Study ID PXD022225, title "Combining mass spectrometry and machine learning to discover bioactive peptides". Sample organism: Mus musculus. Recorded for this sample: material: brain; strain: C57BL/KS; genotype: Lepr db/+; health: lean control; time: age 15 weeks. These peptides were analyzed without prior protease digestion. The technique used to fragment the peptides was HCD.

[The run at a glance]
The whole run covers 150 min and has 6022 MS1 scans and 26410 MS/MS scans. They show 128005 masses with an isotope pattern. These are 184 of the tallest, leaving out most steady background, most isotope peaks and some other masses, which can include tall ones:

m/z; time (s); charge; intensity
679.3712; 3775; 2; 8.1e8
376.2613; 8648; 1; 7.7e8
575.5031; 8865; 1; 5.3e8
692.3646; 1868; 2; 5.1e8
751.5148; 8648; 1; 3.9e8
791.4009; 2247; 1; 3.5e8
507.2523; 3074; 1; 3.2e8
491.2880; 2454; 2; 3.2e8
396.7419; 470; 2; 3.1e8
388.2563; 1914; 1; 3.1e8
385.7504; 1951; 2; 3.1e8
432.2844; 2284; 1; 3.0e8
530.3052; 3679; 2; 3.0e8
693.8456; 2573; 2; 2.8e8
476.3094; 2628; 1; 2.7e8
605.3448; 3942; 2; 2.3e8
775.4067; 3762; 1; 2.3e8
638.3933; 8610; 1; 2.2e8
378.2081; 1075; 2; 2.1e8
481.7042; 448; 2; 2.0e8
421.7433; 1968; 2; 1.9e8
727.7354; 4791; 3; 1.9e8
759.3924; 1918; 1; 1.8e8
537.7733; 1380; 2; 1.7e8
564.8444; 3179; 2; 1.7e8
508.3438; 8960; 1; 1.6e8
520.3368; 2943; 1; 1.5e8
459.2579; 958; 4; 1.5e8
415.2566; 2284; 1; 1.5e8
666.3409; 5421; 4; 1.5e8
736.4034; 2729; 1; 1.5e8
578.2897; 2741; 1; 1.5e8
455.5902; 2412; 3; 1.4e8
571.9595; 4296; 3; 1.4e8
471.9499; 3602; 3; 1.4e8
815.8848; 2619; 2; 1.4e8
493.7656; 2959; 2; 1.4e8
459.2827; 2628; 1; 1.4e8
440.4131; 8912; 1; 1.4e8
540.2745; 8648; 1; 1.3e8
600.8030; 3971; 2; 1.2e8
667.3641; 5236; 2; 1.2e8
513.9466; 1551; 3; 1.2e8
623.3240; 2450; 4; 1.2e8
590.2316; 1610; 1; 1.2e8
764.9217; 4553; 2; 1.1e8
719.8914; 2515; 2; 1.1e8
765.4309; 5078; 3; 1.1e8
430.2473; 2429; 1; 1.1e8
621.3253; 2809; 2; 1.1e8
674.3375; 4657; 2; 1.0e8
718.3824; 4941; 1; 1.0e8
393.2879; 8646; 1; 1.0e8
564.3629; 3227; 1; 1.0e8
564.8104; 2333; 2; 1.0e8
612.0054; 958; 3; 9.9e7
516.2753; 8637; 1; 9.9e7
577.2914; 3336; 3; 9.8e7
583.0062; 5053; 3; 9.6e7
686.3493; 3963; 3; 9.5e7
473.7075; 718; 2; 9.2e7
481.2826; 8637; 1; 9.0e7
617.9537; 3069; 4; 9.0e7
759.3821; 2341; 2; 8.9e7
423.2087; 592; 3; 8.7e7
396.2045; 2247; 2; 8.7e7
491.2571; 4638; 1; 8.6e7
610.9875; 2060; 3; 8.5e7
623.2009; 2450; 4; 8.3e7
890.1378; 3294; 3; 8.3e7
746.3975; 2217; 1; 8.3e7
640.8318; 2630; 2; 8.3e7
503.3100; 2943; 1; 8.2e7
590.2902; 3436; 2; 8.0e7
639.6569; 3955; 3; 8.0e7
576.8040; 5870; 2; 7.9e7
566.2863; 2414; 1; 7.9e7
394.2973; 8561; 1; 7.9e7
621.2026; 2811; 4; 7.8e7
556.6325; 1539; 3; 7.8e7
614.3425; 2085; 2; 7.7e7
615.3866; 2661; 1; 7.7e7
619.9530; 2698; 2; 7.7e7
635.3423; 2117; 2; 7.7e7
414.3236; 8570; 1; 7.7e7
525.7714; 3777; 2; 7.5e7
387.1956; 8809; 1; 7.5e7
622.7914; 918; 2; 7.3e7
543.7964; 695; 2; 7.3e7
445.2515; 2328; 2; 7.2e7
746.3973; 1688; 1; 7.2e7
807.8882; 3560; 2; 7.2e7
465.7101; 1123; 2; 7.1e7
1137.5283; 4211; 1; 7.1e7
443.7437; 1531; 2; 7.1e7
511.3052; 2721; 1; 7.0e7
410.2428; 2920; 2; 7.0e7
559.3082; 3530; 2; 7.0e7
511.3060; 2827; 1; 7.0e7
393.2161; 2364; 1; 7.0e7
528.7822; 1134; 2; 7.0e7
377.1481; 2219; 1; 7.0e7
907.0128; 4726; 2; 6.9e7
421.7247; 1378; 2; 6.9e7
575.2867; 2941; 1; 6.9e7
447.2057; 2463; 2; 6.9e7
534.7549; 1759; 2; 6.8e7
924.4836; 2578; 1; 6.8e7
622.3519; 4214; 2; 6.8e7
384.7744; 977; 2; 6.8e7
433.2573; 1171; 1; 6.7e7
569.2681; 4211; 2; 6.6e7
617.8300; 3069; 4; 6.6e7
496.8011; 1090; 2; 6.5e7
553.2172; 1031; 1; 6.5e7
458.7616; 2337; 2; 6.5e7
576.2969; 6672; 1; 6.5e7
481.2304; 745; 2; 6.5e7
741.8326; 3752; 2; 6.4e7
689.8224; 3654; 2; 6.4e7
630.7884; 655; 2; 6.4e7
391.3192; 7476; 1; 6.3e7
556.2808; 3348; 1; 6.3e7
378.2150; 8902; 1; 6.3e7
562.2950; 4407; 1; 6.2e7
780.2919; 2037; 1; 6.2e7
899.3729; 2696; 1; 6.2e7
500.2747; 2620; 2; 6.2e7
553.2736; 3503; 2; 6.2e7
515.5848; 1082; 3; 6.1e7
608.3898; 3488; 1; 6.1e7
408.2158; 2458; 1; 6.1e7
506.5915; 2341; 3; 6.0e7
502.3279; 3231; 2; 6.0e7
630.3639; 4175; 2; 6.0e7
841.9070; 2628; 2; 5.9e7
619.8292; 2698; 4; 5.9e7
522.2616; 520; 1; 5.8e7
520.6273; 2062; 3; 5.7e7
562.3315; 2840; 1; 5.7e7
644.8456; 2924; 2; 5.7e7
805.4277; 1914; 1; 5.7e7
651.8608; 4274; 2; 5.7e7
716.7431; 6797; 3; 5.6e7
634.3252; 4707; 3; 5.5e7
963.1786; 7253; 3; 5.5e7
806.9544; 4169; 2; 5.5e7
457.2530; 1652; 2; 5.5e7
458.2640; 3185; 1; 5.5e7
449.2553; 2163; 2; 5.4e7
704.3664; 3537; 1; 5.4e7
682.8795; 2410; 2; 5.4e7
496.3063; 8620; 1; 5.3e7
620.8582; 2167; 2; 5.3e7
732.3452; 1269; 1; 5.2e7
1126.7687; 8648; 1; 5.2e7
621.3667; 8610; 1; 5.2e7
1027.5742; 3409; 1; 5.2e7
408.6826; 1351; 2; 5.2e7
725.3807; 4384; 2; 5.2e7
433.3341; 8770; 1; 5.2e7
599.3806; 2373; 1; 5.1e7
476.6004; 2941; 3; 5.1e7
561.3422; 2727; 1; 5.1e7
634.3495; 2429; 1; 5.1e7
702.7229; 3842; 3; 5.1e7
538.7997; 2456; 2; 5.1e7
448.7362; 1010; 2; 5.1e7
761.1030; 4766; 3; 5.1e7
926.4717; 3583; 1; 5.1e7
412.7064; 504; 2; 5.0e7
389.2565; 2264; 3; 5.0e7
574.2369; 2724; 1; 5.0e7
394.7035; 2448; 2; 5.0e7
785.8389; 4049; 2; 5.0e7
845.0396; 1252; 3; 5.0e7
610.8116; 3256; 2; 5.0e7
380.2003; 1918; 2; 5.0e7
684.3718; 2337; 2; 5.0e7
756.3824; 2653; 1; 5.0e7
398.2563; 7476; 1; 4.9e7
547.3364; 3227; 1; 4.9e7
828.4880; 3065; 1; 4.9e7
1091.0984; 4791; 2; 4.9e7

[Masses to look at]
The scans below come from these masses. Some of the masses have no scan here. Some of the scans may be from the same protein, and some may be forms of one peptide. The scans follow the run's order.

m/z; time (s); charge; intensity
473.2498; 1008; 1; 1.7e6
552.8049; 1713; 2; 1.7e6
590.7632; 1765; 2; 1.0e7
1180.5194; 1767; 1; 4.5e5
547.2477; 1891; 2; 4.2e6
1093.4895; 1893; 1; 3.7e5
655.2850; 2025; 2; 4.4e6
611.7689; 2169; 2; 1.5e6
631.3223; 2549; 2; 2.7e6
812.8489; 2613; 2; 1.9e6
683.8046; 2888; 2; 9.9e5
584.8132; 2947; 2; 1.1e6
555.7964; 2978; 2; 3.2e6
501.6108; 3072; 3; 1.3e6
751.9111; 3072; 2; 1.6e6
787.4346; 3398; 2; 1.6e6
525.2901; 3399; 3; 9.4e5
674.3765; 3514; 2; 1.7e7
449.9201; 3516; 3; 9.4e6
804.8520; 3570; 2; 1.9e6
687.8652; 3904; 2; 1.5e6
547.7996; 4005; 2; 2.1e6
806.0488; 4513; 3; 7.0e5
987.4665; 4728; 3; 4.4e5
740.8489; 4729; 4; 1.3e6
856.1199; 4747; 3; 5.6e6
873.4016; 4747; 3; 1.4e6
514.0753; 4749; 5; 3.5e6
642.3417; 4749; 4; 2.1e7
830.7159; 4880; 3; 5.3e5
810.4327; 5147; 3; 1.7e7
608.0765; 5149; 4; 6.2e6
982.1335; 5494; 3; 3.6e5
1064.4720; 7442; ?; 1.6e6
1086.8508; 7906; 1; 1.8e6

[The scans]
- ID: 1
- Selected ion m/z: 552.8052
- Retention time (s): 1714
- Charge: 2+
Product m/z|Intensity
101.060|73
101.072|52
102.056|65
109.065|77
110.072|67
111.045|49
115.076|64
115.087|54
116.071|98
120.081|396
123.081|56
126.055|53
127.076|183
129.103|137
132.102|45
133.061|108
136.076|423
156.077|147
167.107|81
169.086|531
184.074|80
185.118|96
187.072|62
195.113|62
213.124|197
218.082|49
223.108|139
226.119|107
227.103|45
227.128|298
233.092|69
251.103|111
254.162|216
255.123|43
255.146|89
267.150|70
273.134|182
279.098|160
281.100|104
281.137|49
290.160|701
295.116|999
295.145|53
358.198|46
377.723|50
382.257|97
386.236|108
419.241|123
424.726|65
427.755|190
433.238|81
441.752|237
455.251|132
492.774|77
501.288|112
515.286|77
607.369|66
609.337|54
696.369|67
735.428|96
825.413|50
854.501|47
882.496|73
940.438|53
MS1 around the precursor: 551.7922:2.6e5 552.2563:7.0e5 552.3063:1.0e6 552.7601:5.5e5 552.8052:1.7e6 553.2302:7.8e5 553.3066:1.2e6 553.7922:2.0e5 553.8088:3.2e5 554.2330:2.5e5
Candidate: RPKPQQFFG (confident, 98%)
Ions assigned: immonium F = 120.08, b7++ = 441.75, b2 = 254.16, y2 = 223.11, b3 = 382.26, b6 = 735.43, b7-NH3++ = 433.24, b8++ = 515.29, b7 = 882.50, b5 = 607.37, immonium Q = 101.07, a7 = 854.50

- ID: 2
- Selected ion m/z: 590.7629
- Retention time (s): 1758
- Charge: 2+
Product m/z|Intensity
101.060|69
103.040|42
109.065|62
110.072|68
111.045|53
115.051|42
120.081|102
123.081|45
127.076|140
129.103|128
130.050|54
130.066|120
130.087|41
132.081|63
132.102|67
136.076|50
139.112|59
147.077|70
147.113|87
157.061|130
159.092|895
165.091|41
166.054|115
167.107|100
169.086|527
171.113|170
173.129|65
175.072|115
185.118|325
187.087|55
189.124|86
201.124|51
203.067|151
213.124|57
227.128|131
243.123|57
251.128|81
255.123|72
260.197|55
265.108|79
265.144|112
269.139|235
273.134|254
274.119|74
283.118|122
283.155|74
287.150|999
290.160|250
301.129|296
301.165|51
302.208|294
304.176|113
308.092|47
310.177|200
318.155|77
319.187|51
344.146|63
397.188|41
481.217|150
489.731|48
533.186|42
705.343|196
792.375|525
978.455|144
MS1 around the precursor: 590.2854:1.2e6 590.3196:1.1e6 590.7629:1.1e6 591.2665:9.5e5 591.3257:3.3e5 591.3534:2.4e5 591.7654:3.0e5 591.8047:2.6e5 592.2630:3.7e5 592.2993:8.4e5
Candidate: SDWSDSDQIK (confident, 99%)
Ions assigned: y5-NH3++ = 287.15, immonium W = 159.09, y7 = 792.38, y6 = 705.34, b2 = 203.07, y8-NH3++ = 481.22, y8 = 978.46, y1-H2O = 129.10, a2 = 175.07, y1 = 147.11, y2 = 260.20, y8++ = 489.73, y1-NH3 = 130.09

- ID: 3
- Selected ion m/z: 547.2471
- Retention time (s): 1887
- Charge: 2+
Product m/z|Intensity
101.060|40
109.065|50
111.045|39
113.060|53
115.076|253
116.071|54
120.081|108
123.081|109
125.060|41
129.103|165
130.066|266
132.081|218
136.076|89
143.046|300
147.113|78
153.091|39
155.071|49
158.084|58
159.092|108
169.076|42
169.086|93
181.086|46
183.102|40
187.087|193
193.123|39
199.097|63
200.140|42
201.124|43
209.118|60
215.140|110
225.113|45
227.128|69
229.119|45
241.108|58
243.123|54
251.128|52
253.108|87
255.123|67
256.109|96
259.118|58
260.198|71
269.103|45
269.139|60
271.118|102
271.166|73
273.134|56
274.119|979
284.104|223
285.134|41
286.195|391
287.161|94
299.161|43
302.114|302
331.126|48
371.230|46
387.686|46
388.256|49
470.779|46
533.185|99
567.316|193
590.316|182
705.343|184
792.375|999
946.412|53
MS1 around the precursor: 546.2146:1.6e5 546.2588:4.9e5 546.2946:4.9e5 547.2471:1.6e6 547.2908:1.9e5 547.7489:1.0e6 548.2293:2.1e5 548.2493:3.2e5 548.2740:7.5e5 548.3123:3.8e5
Compared with scan 2, the neutral mass is about 87.03 Da lighter. Shared peaks include scan 2's y1, y2, y6 and y7.
Candidate: DWSDSDQIK (confident, 99%)
Ions assigned: y7 = 792.38, a2 = 274.12, b2 = 302.11, b2-H2O = 284.10, y6 = 705.34, y5 = 590.32, y1-H2O = 129.10, immonium W = 159.09, y1 = 147.11, y2 = 260.20, y3 = 388.26, int(SDQ) = 331.13, y3-NH3 = 371.23, y7-H2O++ = 387.69

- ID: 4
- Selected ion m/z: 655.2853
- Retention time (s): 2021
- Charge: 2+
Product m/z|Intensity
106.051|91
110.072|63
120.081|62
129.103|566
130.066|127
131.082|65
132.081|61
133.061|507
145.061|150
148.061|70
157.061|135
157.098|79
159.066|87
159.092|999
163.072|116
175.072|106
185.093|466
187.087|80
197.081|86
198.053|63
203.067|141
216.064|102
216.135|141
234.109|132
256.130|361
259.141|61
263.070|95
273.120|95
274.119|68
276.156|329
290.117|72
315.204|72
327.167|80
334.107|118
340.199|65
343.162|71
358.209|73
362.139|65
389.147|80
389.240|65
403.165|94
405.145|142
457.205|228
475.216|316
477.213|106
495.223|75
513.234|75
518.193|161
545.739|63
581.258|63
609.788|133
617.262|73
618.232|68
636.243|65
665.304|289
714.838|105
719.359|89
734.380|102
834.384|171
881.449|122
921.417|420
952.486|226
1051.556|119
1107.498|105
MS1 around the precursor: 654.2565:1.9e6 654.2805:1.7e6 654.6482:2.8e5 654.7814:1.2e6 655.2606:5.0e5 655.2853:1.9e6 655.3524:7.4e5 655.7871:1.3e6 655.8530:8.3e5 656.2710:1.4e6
Against scan 2, this peptide measures about 129.04 Da heavier. Recurring here: scan 2's b2. Moved by the same mass: that scan's y1 to 276.16 (y2 here), y2 to 389.24 (y3 here), y6 to 834.38 (y7 here), y7 to 921.42 (y8 here), y8 to 1107.50 (y9 here).
Candidate: SDWSDSDQIKE (confident, 99%)
Ions assigned: immonium W = 159.09, y8 = 921.42, y2 = 276.16, y7 = 834.38, b2 = 203.07, a2 = 175.07, y9 = 1107.50, y6 = 719.36, b3 = 389.15, y1 = 148.06, y3 = 389.24, y9-NH3++ = 545.74

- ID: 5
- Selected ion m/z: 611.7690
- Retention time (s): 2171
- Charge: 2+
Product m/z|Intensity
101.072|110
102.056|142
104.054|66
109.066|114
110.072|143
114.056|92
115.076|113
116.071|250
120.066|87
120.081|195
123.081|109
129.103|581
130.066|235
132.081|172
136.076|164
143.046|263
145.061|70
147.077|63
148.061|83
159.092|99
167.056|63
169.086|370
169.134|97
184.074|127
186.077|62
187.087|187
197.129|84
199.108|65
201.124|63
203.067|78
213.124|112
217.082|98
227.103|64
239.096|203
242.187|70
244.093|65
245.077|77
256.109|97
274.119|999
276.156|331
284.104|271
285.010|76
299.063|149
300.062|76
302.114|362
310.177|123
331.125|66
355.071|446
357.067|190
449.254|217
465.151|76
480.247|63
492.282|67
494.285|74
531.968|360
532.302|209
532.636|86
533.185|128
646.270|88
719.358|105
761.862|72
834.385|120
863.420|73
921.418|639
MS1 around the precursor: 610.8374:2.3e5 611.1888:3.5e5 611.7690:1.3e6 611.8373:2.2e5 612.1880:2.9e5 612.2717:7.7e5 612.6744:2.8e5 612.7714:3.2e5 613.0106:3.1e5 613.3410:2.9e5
Against scan 4, this peptide measures about 87.03 Da lighter. The peaks in common include scan 4's y1, y2, y6, y7 and y8. Shifted by that mass: scan 4's b3 to 302.11 (b2 here).
Candidate: DWSDSDQIKE (confident, 99%)
Ions assigned: a2 = 274.12, y8 = 921.42, b2 = 302.11, y2 = 276.16, b2-H2O = 284.10, immonium E = 102.06, y7 = 834.39, immonium Q = 101.07, y6 = 719.36, immonium W = 159.09, y1 = 148.06, int(SDQ) = 331.13

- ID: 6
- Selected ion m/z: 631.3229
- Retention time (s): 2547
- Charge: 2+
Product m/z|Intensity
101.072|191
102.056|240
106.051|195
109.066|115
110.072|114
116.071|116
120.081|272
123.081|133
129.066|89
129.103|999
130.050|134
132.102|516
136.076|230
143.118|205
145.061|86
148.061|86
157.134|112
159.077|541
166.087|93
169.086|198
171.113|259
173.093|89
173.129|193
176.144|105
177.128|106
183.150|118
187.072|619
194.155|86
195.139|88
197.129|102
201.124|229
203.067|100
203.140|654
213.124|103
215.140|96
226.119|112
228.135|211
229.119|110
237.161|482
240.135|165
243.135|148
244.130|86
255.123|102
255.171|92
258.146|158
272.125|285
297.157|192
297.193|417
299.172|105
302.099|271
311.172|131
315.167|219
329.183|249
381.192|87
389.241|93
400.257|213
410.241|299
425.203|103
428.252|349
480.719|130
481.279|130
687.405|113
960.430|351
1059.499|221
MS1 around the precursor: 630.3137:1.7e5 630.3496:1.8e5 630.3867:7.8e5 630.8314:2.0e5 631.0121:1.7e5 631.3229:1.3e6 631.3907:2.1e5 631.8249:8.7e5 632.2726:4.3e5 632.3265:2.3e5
Candidate: DADSSVEKQVAL (confident, 99%)
Ions assigned: y2 = 203.14, b2 = 187.07, a2 = 159.08, y1 = 132.10, b9 = 960.43, y8-H2O++ = 428.25, b3 = 302.10, immonium E = 102.06, b10 = 1059.50, immonium Q = 101.07, b9++ = 480.72, y6 = 687.41, int(QVA) = 299.17

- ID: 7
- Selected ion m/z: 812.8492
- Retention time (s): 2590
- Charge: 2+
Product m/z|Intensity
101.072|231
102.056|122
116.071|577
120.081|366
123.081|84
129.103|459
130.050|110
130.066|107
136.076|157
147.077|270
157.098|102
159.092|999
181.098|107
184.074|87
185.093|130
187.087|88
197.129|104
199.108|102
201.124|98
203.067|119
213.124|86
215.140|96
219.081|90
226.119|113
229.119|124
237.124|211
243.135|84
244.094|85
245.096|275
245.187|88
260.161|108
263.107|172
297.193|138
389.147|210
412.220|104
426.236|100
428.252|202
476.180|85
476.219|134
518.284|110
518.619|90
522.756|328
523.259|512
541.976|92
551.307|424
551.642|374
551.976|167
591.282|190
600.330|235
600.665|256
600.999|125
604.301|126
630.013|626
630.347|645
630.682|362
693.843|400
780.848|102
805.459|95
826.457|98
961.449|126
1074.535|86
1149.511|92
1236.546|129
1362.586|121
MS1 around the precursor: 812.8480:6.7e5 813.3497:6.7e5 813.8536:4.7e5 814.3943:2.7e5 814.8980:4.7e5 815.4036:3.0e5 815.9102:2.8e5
Compared with scan 4, this peptide measures about 315.13 Da heavier. Shared peaks include that scan's b2 and b3. Shifted by that mass: that scan's y2 to 591.28 (y5 here), y7 to 1149.51 (y10 here), y8 to 1236.55 (y11 here).
Candidate: SDWSDSDQIKEAM(+15.99)P (probable, 90%)
Ions assigned: immonium W = 159.09, y1 = 116.07, y2-H2O = 245.10, immonium Q = 101.07, b3 = 389.15, y5 = 591.28, y2 = 263.11, int(KEAM(+15.99)) = 476.22, y11 = 1236.55, immonium E = 102.06, b12 = 1362.59, b2 = 203.07, y2-CH4SO = 199.11, parent-CH4SO++ = 780.85, y10 = 1149.51, b4 = 476.18

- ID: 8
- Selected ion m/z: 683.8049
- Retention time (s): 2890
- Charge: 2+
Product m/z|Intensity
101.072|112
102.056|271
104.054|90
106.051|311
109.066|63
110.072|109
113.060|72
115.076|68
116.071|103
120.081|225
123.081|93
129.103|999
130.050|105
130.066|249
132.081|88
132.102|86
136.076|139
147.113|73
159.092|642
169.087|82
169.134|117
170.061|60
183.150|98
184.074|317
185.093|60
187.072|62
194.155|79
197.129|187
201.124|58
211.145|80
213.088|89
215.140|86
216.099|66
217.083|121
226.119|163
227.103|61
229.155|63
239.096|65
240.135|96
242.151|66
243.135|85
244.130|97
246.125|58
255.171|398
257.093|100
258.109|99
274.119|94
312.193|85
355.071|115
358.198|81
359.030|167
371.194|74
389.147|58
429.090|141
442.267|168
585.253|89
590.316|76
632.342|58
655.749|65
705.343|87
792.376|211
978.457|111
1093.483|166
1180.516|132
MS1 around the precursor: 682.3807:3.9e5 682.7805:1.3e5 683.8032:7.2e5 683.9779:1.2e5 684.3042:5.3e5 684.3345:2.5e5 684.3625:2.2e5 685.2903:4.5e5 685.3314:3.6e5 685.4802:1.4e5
Against scan 2, this peptide measures about 186.08 Da heavier. Shared peaks include scan 2's y1, y6, y7 and y8. Shifted by that mass: that scan's b2 to 389.15 (b3 here).
Candidate: WSDWSDSDQIK (confident, 99%)
Ions assigned: y1-H2O = 129.10, immonium W = 159.09, y7 = 792.38, y9 = 1093.48, y10 = 1180.52, immonium Q = 101.07, y8 = 978.46, b2 = 274.12, y6 = 705.34, y5 = 590.32, y1 = 147.11, a2 = 246.13, b3 = 389.15

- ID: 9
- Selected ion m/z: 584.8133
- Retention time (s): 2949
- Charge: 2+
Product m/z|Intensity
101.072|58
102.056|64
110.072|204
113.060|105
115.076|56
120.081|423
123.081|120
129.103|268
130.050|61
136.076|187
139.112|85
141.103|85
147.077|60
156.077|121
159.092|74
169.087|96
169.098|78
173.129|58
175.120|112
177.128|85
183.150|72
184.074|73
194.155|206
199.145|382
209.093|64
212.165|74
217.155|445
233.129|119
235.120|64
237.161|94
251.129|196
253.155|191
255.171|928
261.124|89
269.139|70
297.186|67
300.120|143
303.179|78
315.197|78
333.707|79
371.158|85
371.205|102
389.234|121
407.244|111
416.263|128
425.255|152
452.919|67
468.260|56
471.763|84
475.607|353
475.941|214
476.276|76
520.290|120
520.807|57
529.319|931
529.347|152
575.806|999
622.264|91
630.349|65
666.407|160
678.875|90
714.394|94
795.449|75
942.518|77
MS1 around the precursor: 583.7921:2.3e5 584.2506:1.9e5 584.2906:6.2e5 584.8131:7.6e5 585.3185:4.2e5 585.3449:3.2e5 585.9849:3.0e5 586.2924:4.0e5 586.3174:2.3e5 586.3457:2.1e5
Candidate: EPFEHLLQR (confident, 99%)
Ions assigned: parent-H2O++ = 575.81, immonium F = 120.08, immonium H = 110.07, y5 = 666.41, y4 = 529.35, y3 = 416.26, y8++ = 520.29, y1 = 175.12, b5-H2O = 622.26, y7++ = 471.76, y5++ = 333.71, y2 = 303.18, y7 = 942.52, y6 = 795.45, a1 = 102.06, b2-H2O = 209.09, immonium Q = 101.07

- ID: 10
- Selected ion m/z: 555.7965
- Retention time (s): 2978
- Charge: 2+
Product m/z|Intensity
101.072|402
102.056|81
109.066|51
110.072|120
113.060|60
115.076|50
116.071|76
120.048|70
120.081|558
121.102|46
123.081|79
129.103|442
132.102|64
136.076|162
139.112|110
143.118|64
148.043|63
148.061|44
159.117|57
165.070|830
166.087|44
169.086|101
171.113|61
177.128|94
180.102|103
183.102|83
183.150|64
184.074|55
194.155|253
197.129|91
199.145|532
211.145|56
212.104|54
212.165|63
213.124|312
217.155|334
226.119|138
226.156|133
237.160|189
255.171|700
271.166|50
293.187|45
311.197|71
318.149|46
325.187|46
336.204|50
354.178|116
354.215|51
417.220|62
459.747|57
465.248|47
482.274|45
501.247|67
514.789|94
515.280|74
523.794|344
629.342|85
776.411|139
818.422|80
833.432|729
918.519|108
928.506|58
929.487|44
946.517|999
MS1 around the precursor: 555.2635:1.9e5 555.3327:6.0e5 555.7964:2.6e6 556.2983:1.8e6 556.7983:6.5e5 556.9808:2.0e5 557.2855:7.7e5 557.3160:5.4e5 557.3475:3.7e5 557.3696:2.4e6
Candidate: KPQQFFGLM(+15.99)-(-0.98) (confident, 99%)
Ions assigned: b8 = 946.52, y1 = 165.07, b7 = 833.43, immonium F = 120.08, immonium Q = 101.07, parent-CH4SO++ = 523.79, b6 = 776.41, b2 = 226.16, int(PQQ) = 354.18, a8 = 918.52, b5 = 629.34, int(PQQF) = 501.25, b7++ = 417.22, b8-H2O = 928.51, b3 = 354.22, b3-H2O = 336.20, b4-NH3 = 465.25, b4 = 482.27, b8-NH3 = 929.49

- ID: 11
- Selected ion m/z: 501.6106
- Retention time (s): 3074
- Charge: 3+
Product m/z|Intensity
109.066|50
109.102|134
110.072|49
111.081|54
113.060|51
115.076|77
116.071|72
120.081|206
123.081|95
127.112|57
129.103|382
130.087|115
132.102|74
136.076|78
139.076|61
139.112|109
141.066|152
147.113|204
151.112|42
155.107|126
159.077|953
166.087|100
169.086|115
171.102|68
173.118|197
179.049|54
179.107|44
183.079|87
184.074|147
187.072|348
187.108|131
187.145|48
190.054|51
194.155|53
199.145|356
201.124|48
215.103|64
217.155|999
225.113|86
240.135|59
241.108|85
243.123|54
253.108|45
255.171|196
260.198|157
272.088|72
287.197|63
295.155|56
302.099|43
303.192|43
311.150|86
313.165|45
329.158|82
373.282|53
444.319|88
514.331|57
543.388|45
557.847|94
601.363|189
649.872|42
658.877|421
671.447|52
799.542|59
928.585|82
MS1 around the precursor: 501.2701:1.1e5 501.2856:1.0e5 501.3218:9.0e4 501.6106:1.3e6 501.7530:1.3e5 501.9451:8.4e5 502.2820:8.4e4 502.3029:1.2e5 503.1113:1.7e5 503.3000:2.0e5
Against scan 6, the neutral mass is about 241.18 Da heavier. The peaks in common include scan 6's b2 and b3. Shifted by that mass: that scan's y1 to 373.28 (y3 here), y2 to 444.32 (y4 here), y6 to 928.59 (y8 here).
Candidate: DADSSVEKQVALLK (confident, 99%)
Ions assigned: a2 = 159.08, y12++ = 658.88, y1-H2O = 129.10, b2 = 187.07, y1 = 147.11, y11++ = 601.36, y2 = 260.20, y1-NH3 = 130.09, y10++ = 557.85, y4 = 444.32, y8 = 928.59, y7 = 799.54, y9++ = 514.33, y3 = 373.28, y6 = 671.45, y3++ = 187.15, y5 = 543.39, b3 = 302.10, y12-H2O++ = 649.87

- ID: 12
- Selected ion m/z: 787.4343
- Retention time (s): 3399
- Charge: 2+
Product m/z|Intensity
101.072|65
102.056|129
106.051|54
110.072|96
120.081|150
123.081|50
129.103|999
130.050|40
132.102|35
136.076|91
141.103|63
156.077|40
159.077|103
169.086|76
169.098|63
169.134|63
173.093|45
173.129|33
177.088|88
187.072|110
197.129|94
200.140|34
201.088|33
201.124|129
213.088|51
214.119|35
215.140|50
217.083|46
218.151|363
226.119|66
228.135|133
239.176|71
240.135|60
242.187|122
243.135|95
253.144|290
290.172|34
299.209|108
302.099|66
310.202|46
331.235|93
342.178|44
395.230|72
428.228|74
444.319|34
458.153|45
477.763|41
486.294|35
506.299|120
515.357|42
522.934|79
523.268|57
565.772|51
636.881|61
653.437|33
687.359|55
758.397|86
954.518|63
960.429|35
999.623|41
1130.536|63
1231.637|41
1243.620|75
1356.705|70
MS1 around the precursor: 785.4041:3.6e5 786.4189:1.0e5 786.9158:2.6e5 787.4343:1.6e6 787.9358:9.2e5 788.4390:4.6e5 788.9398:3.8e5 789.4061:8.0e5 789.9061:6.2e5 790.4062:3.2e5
Against scan 11, the neutral mass is about 71.04 Da heavier. The peaks in common include that scan's b2 and b3. Shifted by that mass: that scan's y1 to 218.15 (y2 here), y2 to 331.24 (y3 here), y3 to 444.32 (y4 here), y4 to 515.36 (y5 here), y8 to 999.62 (y9 here).
Candidate: DADSSVEKQVALLKA (confident, 99%)
Ions assigned: y2 = 218.15, y2-NH3 = 201.12, immonium E = 102.06, b2 = 187.07, a2 = 159.08, y3 = 331.24, b12 = 1243.62, b13 = 1356.71, b3 = 302.10, immonium Q = 101.07, b11 = 1130.54, y12++ = 636.88, b11++ = 565.77, b5-H2O = 458.15, y5 = 515.36, y9 = 999.62, b9 = 960.43, y4 = 444.32, y2-H2O = 200.14

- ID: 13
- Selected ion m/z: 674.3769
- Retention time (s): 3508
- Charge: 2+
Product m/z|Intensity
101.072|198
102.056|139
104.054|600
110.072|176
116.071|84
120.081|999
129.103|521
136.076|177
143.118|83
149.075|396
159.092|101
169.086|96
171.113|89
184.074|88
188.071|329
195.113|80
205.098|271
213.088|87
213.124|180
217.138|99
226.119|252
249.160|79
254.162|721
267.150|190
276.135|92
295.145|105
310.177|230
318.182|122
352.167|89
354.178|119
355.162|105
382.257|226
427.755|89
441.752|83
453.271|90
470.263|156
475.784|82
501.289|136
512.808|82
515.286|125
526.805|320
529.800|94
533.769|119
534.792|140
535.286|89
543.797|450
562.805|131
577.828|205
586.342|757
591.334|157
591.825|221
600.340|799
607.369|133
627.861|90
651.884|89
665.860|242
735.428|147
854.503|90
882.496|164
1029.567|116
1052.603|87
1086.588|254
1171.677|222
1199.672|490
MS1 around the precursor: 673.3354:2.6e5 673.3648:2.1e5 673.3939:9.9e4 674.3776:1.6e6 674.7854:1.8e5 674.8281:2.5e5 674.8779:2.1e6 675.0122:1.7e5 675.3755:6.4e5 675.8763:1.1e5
Relative to scan 1, the neutral mass is about 243.14 Da heavier. The peaks in common include that scan's b2, b3, b5, b6, b7, b7++ and b8++.
Candidate: RPKPQQFFGLM-(-0.98) (confident, 98%)
Ions assigned: immonium F = 120.08, b10++ = 600.34, b2 = 254.16, immonium M = 104.05, b10 = 1199.67, b9++ = 543.80, y1 = 149.08, int(FG) = 205.10, b9 = 1086.59, int(PQ) = 226.12, parent-NH3++ = 665.86, b3 = 382.26, a10 = 1171.68, b10-NH3++ = 591.83, immonium Q = 101.07, int(FF-CO) = 267.15, b7 = 882.50, b10-H2O++ = 591.33, b6 = 735.43, b9-H2O++ = 534.79, b5 = 607.37, b8++ = 515.29, int(FGL) = 318.18, int(PQQ) = 354.18, b8 = 1029.57, int(FF) = 295.15, int(QF) = 276.14, a7 = 854.50, int(FFG) = 352.17, b9-NH3++ = 535.29, int(GL) = 171.11, b7++ = 441.75, int(GL-CO) = 143.12

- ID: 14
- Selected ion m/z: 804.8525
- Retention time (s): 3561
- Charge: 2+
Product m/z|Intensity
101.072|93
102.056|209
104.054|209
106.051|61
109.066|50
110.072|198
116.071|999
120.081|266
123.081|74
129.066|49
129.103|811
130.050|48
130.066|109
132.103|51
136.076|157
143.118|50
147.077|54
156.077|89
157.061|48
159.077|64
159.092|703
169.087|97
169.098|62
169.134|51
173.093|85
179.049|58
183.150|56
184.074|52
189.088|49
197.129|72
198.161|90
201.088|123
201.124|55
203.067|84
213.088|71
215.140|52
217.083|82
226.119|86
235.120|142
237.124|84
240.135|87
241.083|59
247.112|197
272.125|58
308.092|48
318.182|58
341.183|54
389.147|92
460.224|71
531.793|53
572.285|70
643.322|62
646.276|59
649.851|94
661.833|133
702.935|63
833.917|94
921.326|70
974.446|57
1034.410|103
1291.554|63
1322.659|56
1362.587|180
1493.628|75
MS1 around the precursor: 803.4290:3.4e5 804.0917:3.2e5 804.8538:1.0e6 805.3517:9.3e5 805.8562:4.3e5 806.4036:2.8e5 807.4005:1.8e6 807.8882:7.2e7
Against scan 7, this peptide measures about 15.99 Da lighter. Recurring here: scan 7's b2, b3, b12 and y1. Shifted by that mass: that scan's y2 to 247.11.
Candidate: SDWSDSDQIKEAMP (confident, 99%)
Ions assigned: y1 = 116.07, immonium W = 159.09, immonium E = 102.06, immonium M = 104.05, y2 = 247.11, b12 = 1362.59, b9 = 1034.41, immonium Q = 101.07, b3 = 389.15, b2 = 203.07, b13 = 1493.63, int(KEAM) = 460.22, b8 = 921.33, b11 = 1291.55, b11++ = 646.28

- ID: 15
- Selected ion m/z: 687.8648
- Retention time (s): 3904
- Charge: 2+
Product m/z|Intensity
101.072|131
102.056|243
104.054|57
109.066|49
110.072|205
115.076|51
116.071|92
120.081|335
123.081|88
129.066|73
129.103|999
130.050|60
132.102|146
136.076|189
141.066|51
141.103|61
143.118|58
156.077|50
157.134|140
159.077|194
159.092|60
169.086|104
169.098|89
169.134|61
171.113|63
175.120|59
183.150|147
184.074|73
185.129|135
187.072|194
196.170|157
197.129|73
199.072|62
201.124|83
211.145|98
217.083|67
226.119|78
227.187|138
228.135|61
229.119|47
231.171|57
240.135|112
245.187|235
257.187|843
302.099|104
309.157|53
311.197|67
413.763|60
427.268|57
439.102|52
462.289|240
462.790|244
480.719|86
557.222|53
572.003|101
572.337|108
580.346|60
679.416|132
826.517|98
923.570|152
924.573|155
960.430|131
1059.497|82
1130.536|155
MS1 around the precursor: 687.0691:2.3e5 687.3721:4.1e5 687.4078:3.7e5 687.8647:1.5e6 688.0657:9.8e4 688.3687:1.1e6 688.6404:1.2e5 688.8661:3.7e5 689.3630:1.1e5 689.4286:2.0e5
Against scan 6, the neutral mass is about 113.08 Da heavier. Recurring here: scan 6's b2, b3, b9, b9++, b10 and y1.
Candidate: DADSSVEKQVALL (confident, 99%)
Ions assigned: immonium E = 102.06, y2 = 245.19, a2 = 159.08, b2 = 187.07, b11 = 1130.54, y1 = 132.10, immonium Q = 101.07, b9 = 960.43, b3 = 302.10, b9++ = 480.72, b10 = 1059.50, b6-H2O = 557.22
Further peaks fit a co-eluting peptide: PLLQGAVPAASEPPVLDVKR/3 at m/z 686.41, with y1 = 175.12, b2 = 211.15, b6 = 580.35, b7 = 679.42, y7 = 826.52, y8 = 923.57

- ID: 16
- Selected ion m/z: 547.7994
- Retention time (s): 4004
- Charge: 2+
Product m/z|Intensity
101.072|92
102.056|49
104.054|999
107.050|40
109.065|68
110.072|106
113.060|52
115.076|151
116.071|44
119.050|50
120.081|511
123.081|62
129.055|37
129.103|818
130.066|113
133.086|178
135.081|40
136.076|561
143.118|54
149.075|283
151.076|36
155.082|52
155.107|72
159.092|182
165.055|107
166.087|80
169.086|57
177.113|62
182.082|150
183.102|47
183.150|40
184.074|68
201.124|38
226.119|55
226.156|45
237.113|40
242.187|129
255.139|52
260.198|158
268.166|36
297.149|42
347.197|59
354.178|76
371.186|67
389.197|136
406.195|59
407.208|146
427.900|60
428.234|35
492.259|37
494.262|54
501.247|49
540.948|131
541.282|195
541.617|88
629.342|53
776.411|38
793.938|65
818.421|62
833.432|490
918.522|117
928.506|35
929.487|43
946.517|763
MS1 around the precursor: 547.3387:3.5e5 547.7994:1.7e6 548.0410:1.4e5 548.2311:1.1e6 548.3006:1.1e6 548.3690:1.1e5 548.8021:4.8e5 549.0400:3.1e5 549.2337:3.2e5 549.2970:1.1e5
Against scan 10, this peptide measures about 15.99 Da lighter. The peaks in common include scan 10's b2, b5, b6, b7 and b8. Shifted by that mass: scan 10's y1 to 149.08.
Candidate: KPQQFFGLM-(-0.98) (confident, 98%)
Ions assigned: immonium M = 104.05, b8 = 946.52, immonium F = 120.08, b7 = 833.43, y1 = 149.08, a8 = 918.52, immonium Q = 101.07, int(PQQ) = 354.18, b5 = 629.34, int(PQQF) = 501.25, b2 = 226.16, b8-NH3 = 929.49, b6 = 776.41, b8-H2O = 928.51

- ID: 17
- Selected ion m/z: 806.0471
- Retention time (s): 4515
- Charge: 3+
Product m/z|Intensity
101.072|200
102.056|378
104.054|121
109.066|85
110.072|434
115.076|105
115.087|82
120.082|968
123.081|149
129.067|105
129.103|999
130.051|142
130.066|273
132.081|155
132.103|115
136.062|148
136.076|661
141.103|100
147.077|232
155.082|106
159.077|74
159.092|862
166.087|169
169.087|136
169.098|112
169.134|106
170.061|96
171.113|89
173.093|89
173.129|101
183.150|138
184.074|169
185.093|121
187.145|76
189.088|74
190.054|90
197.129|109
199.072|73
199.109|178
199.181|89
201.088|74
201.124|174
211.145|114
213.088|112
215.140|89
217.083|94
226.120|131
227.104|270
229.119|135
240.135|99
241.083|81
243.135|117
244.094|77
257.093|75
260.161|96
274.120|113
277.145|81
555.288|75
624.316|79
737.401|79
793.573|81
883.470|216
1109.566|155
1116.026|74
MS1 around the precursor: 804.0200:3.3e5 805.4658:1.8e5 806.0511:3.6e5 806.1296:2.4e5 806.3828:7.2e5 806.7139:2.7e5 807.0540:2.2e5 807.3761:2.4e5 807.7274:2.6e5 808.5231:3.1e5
Candidate: WSDSDQIKEAM(+15.99)PEPFEHLLQ (probable, 90%)
Ions assigned: immonium F = 120.08, immonium W = 159.09, immonium H = 110.07, immonium E = 102.06, y1 = 147.08, y7 = 883.47, immonium Q = 101.07, y9 = 1109.57, y1-NH3 = 130.05, immonium M = 104.05, y2-NH3 = 243.14, b2 = 274.12, y1-H2O = 129.07, y2 = 260.16, int(PFEHL) = 624.32, int(PFEHLL) = 737.40, y9++ = 555.29

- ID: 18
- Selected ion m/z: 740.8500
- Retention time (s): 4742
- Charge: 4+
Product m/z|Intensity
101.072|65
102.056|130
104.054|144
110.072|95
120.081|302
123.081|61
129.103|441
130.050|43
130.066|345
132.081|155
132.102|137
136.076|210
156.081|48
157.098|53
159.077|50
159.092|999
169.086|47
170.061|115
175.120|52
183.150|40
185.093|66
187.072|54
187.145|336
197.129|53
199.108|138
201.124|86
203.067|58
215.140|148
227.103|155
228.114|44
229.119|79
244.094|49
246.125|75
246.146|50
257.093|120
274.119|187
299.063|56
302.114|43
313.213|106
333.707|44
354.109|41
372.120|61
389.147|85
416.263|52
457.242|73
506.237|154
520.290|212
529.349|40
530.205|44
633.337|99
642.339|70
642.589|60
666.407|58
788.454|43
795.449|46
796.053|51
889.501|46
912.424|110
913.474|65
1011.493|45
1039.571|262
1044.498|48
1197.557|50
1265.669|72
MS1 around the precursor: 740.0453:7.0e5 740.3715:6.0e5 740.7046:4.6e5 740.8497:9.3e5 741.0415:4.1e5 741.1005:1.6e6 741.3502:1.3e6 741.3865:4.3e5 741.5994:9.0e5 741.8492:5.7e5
Relative to scan 9, the neutral mass is about 1791.76 Da heavier. Shared peaks include that scan's y1, y3, y4, y5, y5++, y6 and y8++.
Candidate: WSDWSDSDQIKEAM(+15.99)PEPFEHLLQR (probable, 90%)
Ions assigned: immonium W = 159.09, immonium F = 120.08, y8 = 1039.57, y8++ = 520.29, b2 = 274.12, immonium M = 104.05, immonium E = 102.06, y10++ = 633.34, immonium H = 110.07, b3 = 389.15, a2 = 246.13, y10 = 1265.67, immonium Q = 101.07, y5 = 666.41, y3 = 416.26, y1 = 175.12, y20+++ = 796.05, y6 = 795.45, y5++ = 333.71, y4 = 529.35

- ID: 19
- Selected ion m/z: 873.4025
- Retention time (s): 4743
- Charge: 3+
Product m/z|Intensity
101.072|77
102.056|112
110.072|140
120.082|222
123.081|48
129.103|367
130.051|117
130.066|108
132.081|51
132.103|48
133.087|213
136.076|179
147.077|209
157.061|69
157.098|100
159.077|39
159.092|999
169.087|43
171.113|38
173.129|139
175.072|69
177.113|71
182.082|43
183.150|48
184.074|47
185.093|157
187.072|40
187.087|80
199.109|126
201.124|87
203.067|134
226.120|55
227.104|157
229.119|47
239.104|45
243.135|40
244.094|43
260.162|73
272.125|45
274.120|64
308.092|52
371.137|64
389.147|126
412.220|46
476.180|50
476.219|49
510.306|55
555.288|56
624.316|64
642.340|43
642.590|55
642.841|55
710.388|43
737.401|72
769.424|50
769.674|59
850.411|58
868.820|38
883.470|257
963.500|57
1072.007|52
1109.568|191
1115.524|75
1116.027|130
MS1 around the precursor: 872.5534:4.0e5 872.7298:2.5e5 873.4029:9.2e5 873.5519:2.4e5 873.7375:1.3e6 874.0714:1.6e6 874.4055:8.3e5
Against scan 17, the neutral mass is about 202.07 Da heavier. Shared peaks include that scan's y1, y2, y7, y9 and y9++. Shifted by that mass: that scan's b2 to 476.18 (b4 here).
Candidate: SDWSDSDQIKEAM(+15.99)PEPFEHLLQ (probable, 90%)
Ions assigned: immonium W = 159.09, y7 = 883.47, immonium F = 120.08, y1 = 147.08, y9 = 1109.57, int(PE) = 227.10, immonium H = 110.07, b2 = 203.07, y19++ isotope = 1116.03, int(PE-CO) = 199.11, b3 = 389.15, y1-NH3 = 130.05, immonium E = 102.06, immonium Q = 101.07, y19++ = 1115.52, y2 = 260.16, int(PFEHLL) = 737.40, a2 = 175.07, int(WS) = 274.12, b3-H2O = 371.14, int(PFEHL) = 624.32, y9++ = 555.29, y4 = 510.31, y18++ = 1072.01, b4 = 476.18, int(KEAM(+15.99)) = 476.22, int(DQ) = 244.09, y2-NH3 = 243.14

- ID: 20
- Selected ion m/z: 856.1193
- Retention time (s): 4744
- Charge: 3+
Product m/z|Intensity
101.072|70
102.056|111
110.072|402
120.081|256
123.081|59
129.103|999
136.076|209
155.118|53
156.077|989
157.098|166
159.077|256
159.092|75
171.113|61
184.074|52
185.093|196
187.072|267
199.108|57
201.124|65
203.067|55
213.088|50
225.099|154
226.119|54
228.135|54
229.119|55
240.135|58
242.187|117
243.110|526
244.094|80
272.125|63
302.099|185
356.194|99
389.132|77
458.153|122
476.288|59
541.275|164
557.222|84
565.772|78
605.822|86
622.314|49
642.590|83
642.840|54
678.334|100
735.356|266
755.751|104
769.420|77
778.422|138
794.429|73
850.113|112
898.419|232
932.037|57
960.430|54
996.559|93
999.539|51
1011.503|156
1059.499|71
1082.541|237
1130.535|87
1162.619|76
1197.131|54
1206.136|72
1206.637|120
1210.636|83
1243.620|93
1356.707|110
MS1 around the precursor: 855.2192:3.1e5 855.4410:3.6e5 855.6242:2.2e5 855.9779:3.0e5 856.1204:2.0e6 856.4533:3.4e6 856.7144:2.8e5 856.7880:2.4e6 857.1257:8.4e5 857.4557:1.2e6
Relative to scan 12, this peptide measures about 992.48 Da heavier. The peaks in common include that scan's b2, b3, b9, b11, b11++, b12 and b13. Moved by the same mass: that scan's y2 to 1210.64 (y11 here).
Candidate: DADSSVEKQVALLKALYGHGQISH (confident, 99%)
Ions assigned: y1 = 156.08, y2 = 243.11, immonium H = 110.07, b2 = 187.07, y7 = 735.36, a2 = 159.08, y10 = 1082.54, y8 = 898.42, immonium Y = 136.08, b3 = 302.10, y5 = 541.28, y9 = 1011.50, y2-H2O = 225.10, b15++ = 778.42, b5-H2O = 458.15, b23++ isotope = 1206.64, int(LK) = 242.19, parent-H2O+++ = 850.11, immonium E = 102.06, b13 = 1356.71, y21+++ = 755.75, y6 = 678.33, y3 = 356.19, b12 = 1243.62, y18++ = 996.56, b11 = 1130.54, y11++ = 605.82, b6-H2O = 557.22, y11 = 1210.64, b11++ = 565.77, b4 = 389.13, b15-H2O++ = 769.42, b22++ = 1162.62, b23++ = 1206.14, b10 = 1059.50, immonium Q = 101.07, int(IS) = 201.12, int(VA) = 171.11, int(KALY) = 476.29, y17++ = 932.04, int(DS) = 203.07, int(VE) = 229.12, b9 = 960.43, int(QV) = 228.14, b23-H2O++ = 1197.13, b12++ = 622.31

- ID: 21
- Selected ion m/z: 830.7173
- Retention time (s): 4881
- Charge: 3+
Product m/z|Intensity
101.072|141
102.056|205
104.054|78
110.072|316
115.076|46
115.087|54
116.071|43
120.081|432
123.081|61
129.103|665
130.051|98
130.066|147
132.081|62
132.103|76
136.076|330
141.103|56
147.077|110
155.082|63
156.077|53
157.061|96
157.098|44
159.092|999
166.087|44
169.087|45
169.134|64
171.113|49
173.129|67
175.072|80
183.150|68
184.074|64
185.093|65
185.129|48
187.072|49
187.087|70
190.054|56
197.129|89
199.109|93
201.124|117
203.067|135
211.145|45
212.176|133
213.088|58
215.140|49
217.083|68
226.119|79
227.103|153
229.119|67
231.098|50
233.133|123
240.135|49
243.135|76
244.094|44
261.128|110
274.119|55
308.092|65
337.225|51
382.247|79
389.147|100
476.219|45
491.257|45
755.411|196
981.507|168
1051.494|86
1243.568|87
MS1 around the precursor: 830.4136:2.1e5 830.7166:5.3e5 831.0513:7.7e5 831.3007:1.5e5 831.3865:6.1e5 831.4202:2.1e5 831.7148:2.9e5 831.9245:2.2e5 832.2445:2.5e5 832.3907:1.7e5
Compared with scan 19, this peptide measures about 128.06 Da lighter. Shared peaks include that scan's b2 and b3. Shifted by that mass, divided by the ion's charge: scan 19's y2 to 132.10 (y1 here), y4 to 382.25 (y3 here), y7 to 755.41 (y6 here), y9 to 981.51 (y8 here), y9++ to 491.26 (y8++ here).
Candidate: SDWSDSDQIKEAM(+15.99)PEPFEHLL (probable, 90%)
Ions assigned: immonium W = 159.09, immonium F = 120.08, immonium H = 110.07, immonium E = 102.06, y6 = 755.41, y8 = 981.51, immonium Q = 101.07, b2 = 203.07, b3 = 389.15, y18++ = 1051.49, a2 = 175.07, y3 = 382.25, immonium M = 104.05, y1 = 132.10, int(KEAM(+15.99)) = 476.22, y8++ = 491.26

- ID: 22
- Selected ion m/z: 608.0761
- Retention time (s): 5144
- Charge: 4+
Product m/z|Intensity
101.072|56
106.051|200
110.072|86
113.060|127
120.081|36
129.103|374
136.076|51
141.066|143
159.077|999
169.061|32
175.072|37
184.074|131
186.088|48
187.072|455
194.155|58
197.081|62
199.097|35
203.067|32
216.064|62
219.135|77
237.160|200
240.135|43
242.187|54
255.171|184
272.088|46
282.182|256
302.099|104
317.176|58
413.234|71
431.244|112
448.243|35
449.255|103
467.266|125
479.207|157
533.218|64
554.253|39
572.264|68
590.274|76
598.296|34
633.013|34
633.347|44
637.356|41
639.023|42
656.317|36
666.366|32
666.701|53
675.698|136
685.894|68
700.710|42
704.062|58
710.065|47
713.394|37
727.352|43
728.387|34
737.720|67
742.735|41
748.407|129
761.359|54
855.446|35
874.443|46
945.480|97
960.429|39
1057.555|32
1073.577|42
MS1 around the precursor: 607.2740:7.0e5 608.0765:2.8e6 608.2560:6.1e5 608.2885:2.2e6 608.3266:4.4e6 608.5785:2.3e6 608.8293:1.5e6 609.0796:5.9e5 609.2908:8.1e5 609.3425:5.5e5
Against scan 20, this peptide measures about 137.06 Da lighter. Shared peaks include that scan's b2, b3 and b9. Shifted by that mass: that scan's y2 to 106.05 (y1 here), y3 to 219.14 (y2 here), y7 to 598.30 (y6 here), y8 to 761.36 (y7 here), y9 to 874.44 (y8 here).
Candidate: DADSSVEKQVALLKALYGHGQIS (confident, 99%)
Ions assigned: a2 = 159.08, b2 = 187.07, y1 = 106.05, y21+++ = 748.41, b3 = 302.10, y9 = 945.48, immonium H = 110.07, y2 = 219.14, y13++ = 685.89, b21+++ = 737.72, immonium Q = 101.07, y7 = 761.36, int(LK) = 242.19, immonium Y = 136.08, int(GQ) = 186.09, y20+++ = 710.07, y8 = 874.44, y10 = 1073.58, b9 = 960.43, int(SS) = 175.07, y6 = 598.30, int(DS) = 203.07, b2-H2O = 169.06

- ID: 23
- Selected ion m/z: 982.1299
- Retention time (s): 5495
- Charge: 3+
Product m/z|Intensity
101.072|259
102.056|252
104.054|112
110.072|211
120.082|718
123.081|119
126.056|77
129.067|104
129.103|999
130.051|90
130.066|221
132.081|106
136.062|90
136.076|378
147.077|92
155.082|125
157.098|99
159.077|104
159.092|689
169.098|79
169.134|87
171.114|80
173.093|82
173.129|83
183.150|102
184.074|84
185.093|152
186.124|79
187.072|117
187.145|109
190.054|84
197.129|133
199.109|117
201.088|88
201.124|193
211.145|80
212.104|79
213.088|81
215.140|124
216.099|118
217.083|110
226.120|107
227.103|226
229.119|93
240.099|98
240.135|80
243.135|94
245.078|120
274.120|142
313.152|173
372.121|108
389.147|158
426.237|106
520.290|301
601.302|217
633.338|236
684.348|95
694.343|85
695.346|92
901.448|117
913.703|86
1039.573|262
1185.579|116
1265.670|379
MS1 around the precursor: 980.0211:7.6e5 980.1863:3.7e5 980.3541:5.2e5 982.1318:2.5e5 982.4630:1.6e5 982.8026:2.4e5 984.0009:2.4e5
Relative to scan 18, this peptide measures about 16.00 Da lighter. The peaks in common include that scan's b2, b3, y8, y8++, y10 and y10++.
Candidate: WSDWSDSDQIKEAMPEPFEHLLQR (possible, 60%)
Ions assigned: immonium F = 120.08, immonium W = 159.09, y10 = 1265.67, y8++ = 520.29, y8 = 1039.57, immonium Q = 101.07, immonium E = 102.06, y10++ = 633.34, immonium H = 110.07, b3 = 389.15, b2 = 274.12, y20++ = 1185.58, immonium M = 104.05

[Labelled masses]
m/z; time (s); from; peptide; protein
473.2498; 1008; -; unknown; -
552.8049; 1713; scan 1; RPKPQQFFG; Tac1
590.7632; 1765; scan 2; SDWSDSDQIK; Tac1
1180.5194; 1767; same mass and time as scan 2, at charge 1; SDWSDSDQIK; Tac1
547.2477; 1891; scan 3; DWSDSDQIK; Tac1
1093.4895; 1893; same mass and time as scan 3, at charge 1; DWSDSDQIK; Tac1
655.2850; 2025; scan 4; SDWSDSDQIKE; Tac1
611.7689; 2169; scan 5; DWSDSDQIKE; Tac1
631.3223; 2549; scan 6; DADSSVEKQVAL; Tac1
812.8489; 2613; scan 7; SDWSDSDQIKEAM(+15.99)P; Tac1
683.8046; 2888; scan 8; WSDWSDSDQIK; Tac1
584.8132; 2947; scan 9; EPFEHLLQR; Tac1
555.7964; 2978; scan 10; KPQQFFGLM(+15.99)-(-0.98); Tac1
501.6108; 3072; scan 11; DADSSVEKQVALLK; Tac1
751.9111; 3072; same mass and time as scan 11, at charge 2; DADSSVEKQVALLK; Tac1
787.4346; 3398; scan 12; DADSSVEKQVALLKA; Tac1
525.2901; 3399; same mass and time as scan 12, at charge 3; DADSSVEKQVALLKA; Tac1
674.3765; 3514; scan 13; RPKPQQFFGLM-(-0.98); Tac1
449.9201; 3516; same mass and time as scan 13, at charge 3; RPKPQQFFGLM-(-0.98); Tac1
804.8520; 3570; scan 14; SDWSDSDQIKEAMP; Tac1
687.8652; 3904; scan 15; DADSSVEKQVALL; Tac1
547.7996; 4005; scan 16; KPQQFFGLM-(-0.98); Tac1
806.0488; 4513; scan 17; WSDSDQIKEAM(+15.99)PEPFEHLLQ; Tac1
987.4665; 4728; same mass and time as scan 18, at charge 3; WSDWSDSDQIKEAM(+15.99)PEPFEHLLQR; Tac1
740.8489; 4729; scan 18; WSDWSDSDQIKEAM(+15.99)PEPFEHLLQR; Tac1
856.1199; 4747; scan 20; DADSSVEKQVALLKALYGHGQISH; Tac1
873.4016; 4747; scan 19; SDWSDSDQIKEAM(+15.99)PEPFEHLLQ; Tac1
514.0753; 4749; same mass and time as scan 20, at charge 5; DADSSVEKQVALLKALYGHGQISH; Tac1
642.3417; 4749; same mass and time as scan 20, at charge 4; DADSSVEKQVALLKALYGHGQISH; Tac1
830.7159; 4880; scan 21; SDWSDSDQIKEAM(+15.99)PEPFEHLL; Tac1
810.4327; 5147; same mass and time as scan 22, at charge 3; DADSSVEKQVALLKALYGHGQIS; Tac1
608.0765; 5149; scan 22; DADSSVEKQVALLKALYGHGQIS; Tac1
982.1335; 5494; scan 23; WSDWSDSDQIKEAMPEPFEHLLQR (uncertain); Tac1, if the peptide is right
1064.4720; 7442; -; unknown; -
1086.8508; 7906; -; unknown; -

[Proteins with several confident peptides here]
- Scans 1, 2, 3, 4, 5, 6, 7, 8, 9, 10, 11, 12, 13, 14, 15, 16, 17, 18, 19, 20, 21 and 22: 20 peptides of Protachykinin-1 (Tac1, P41539). These scans cover residues 31-54, 58-68 and 72-95 of its 130 residues. Scan 23 may belong here too.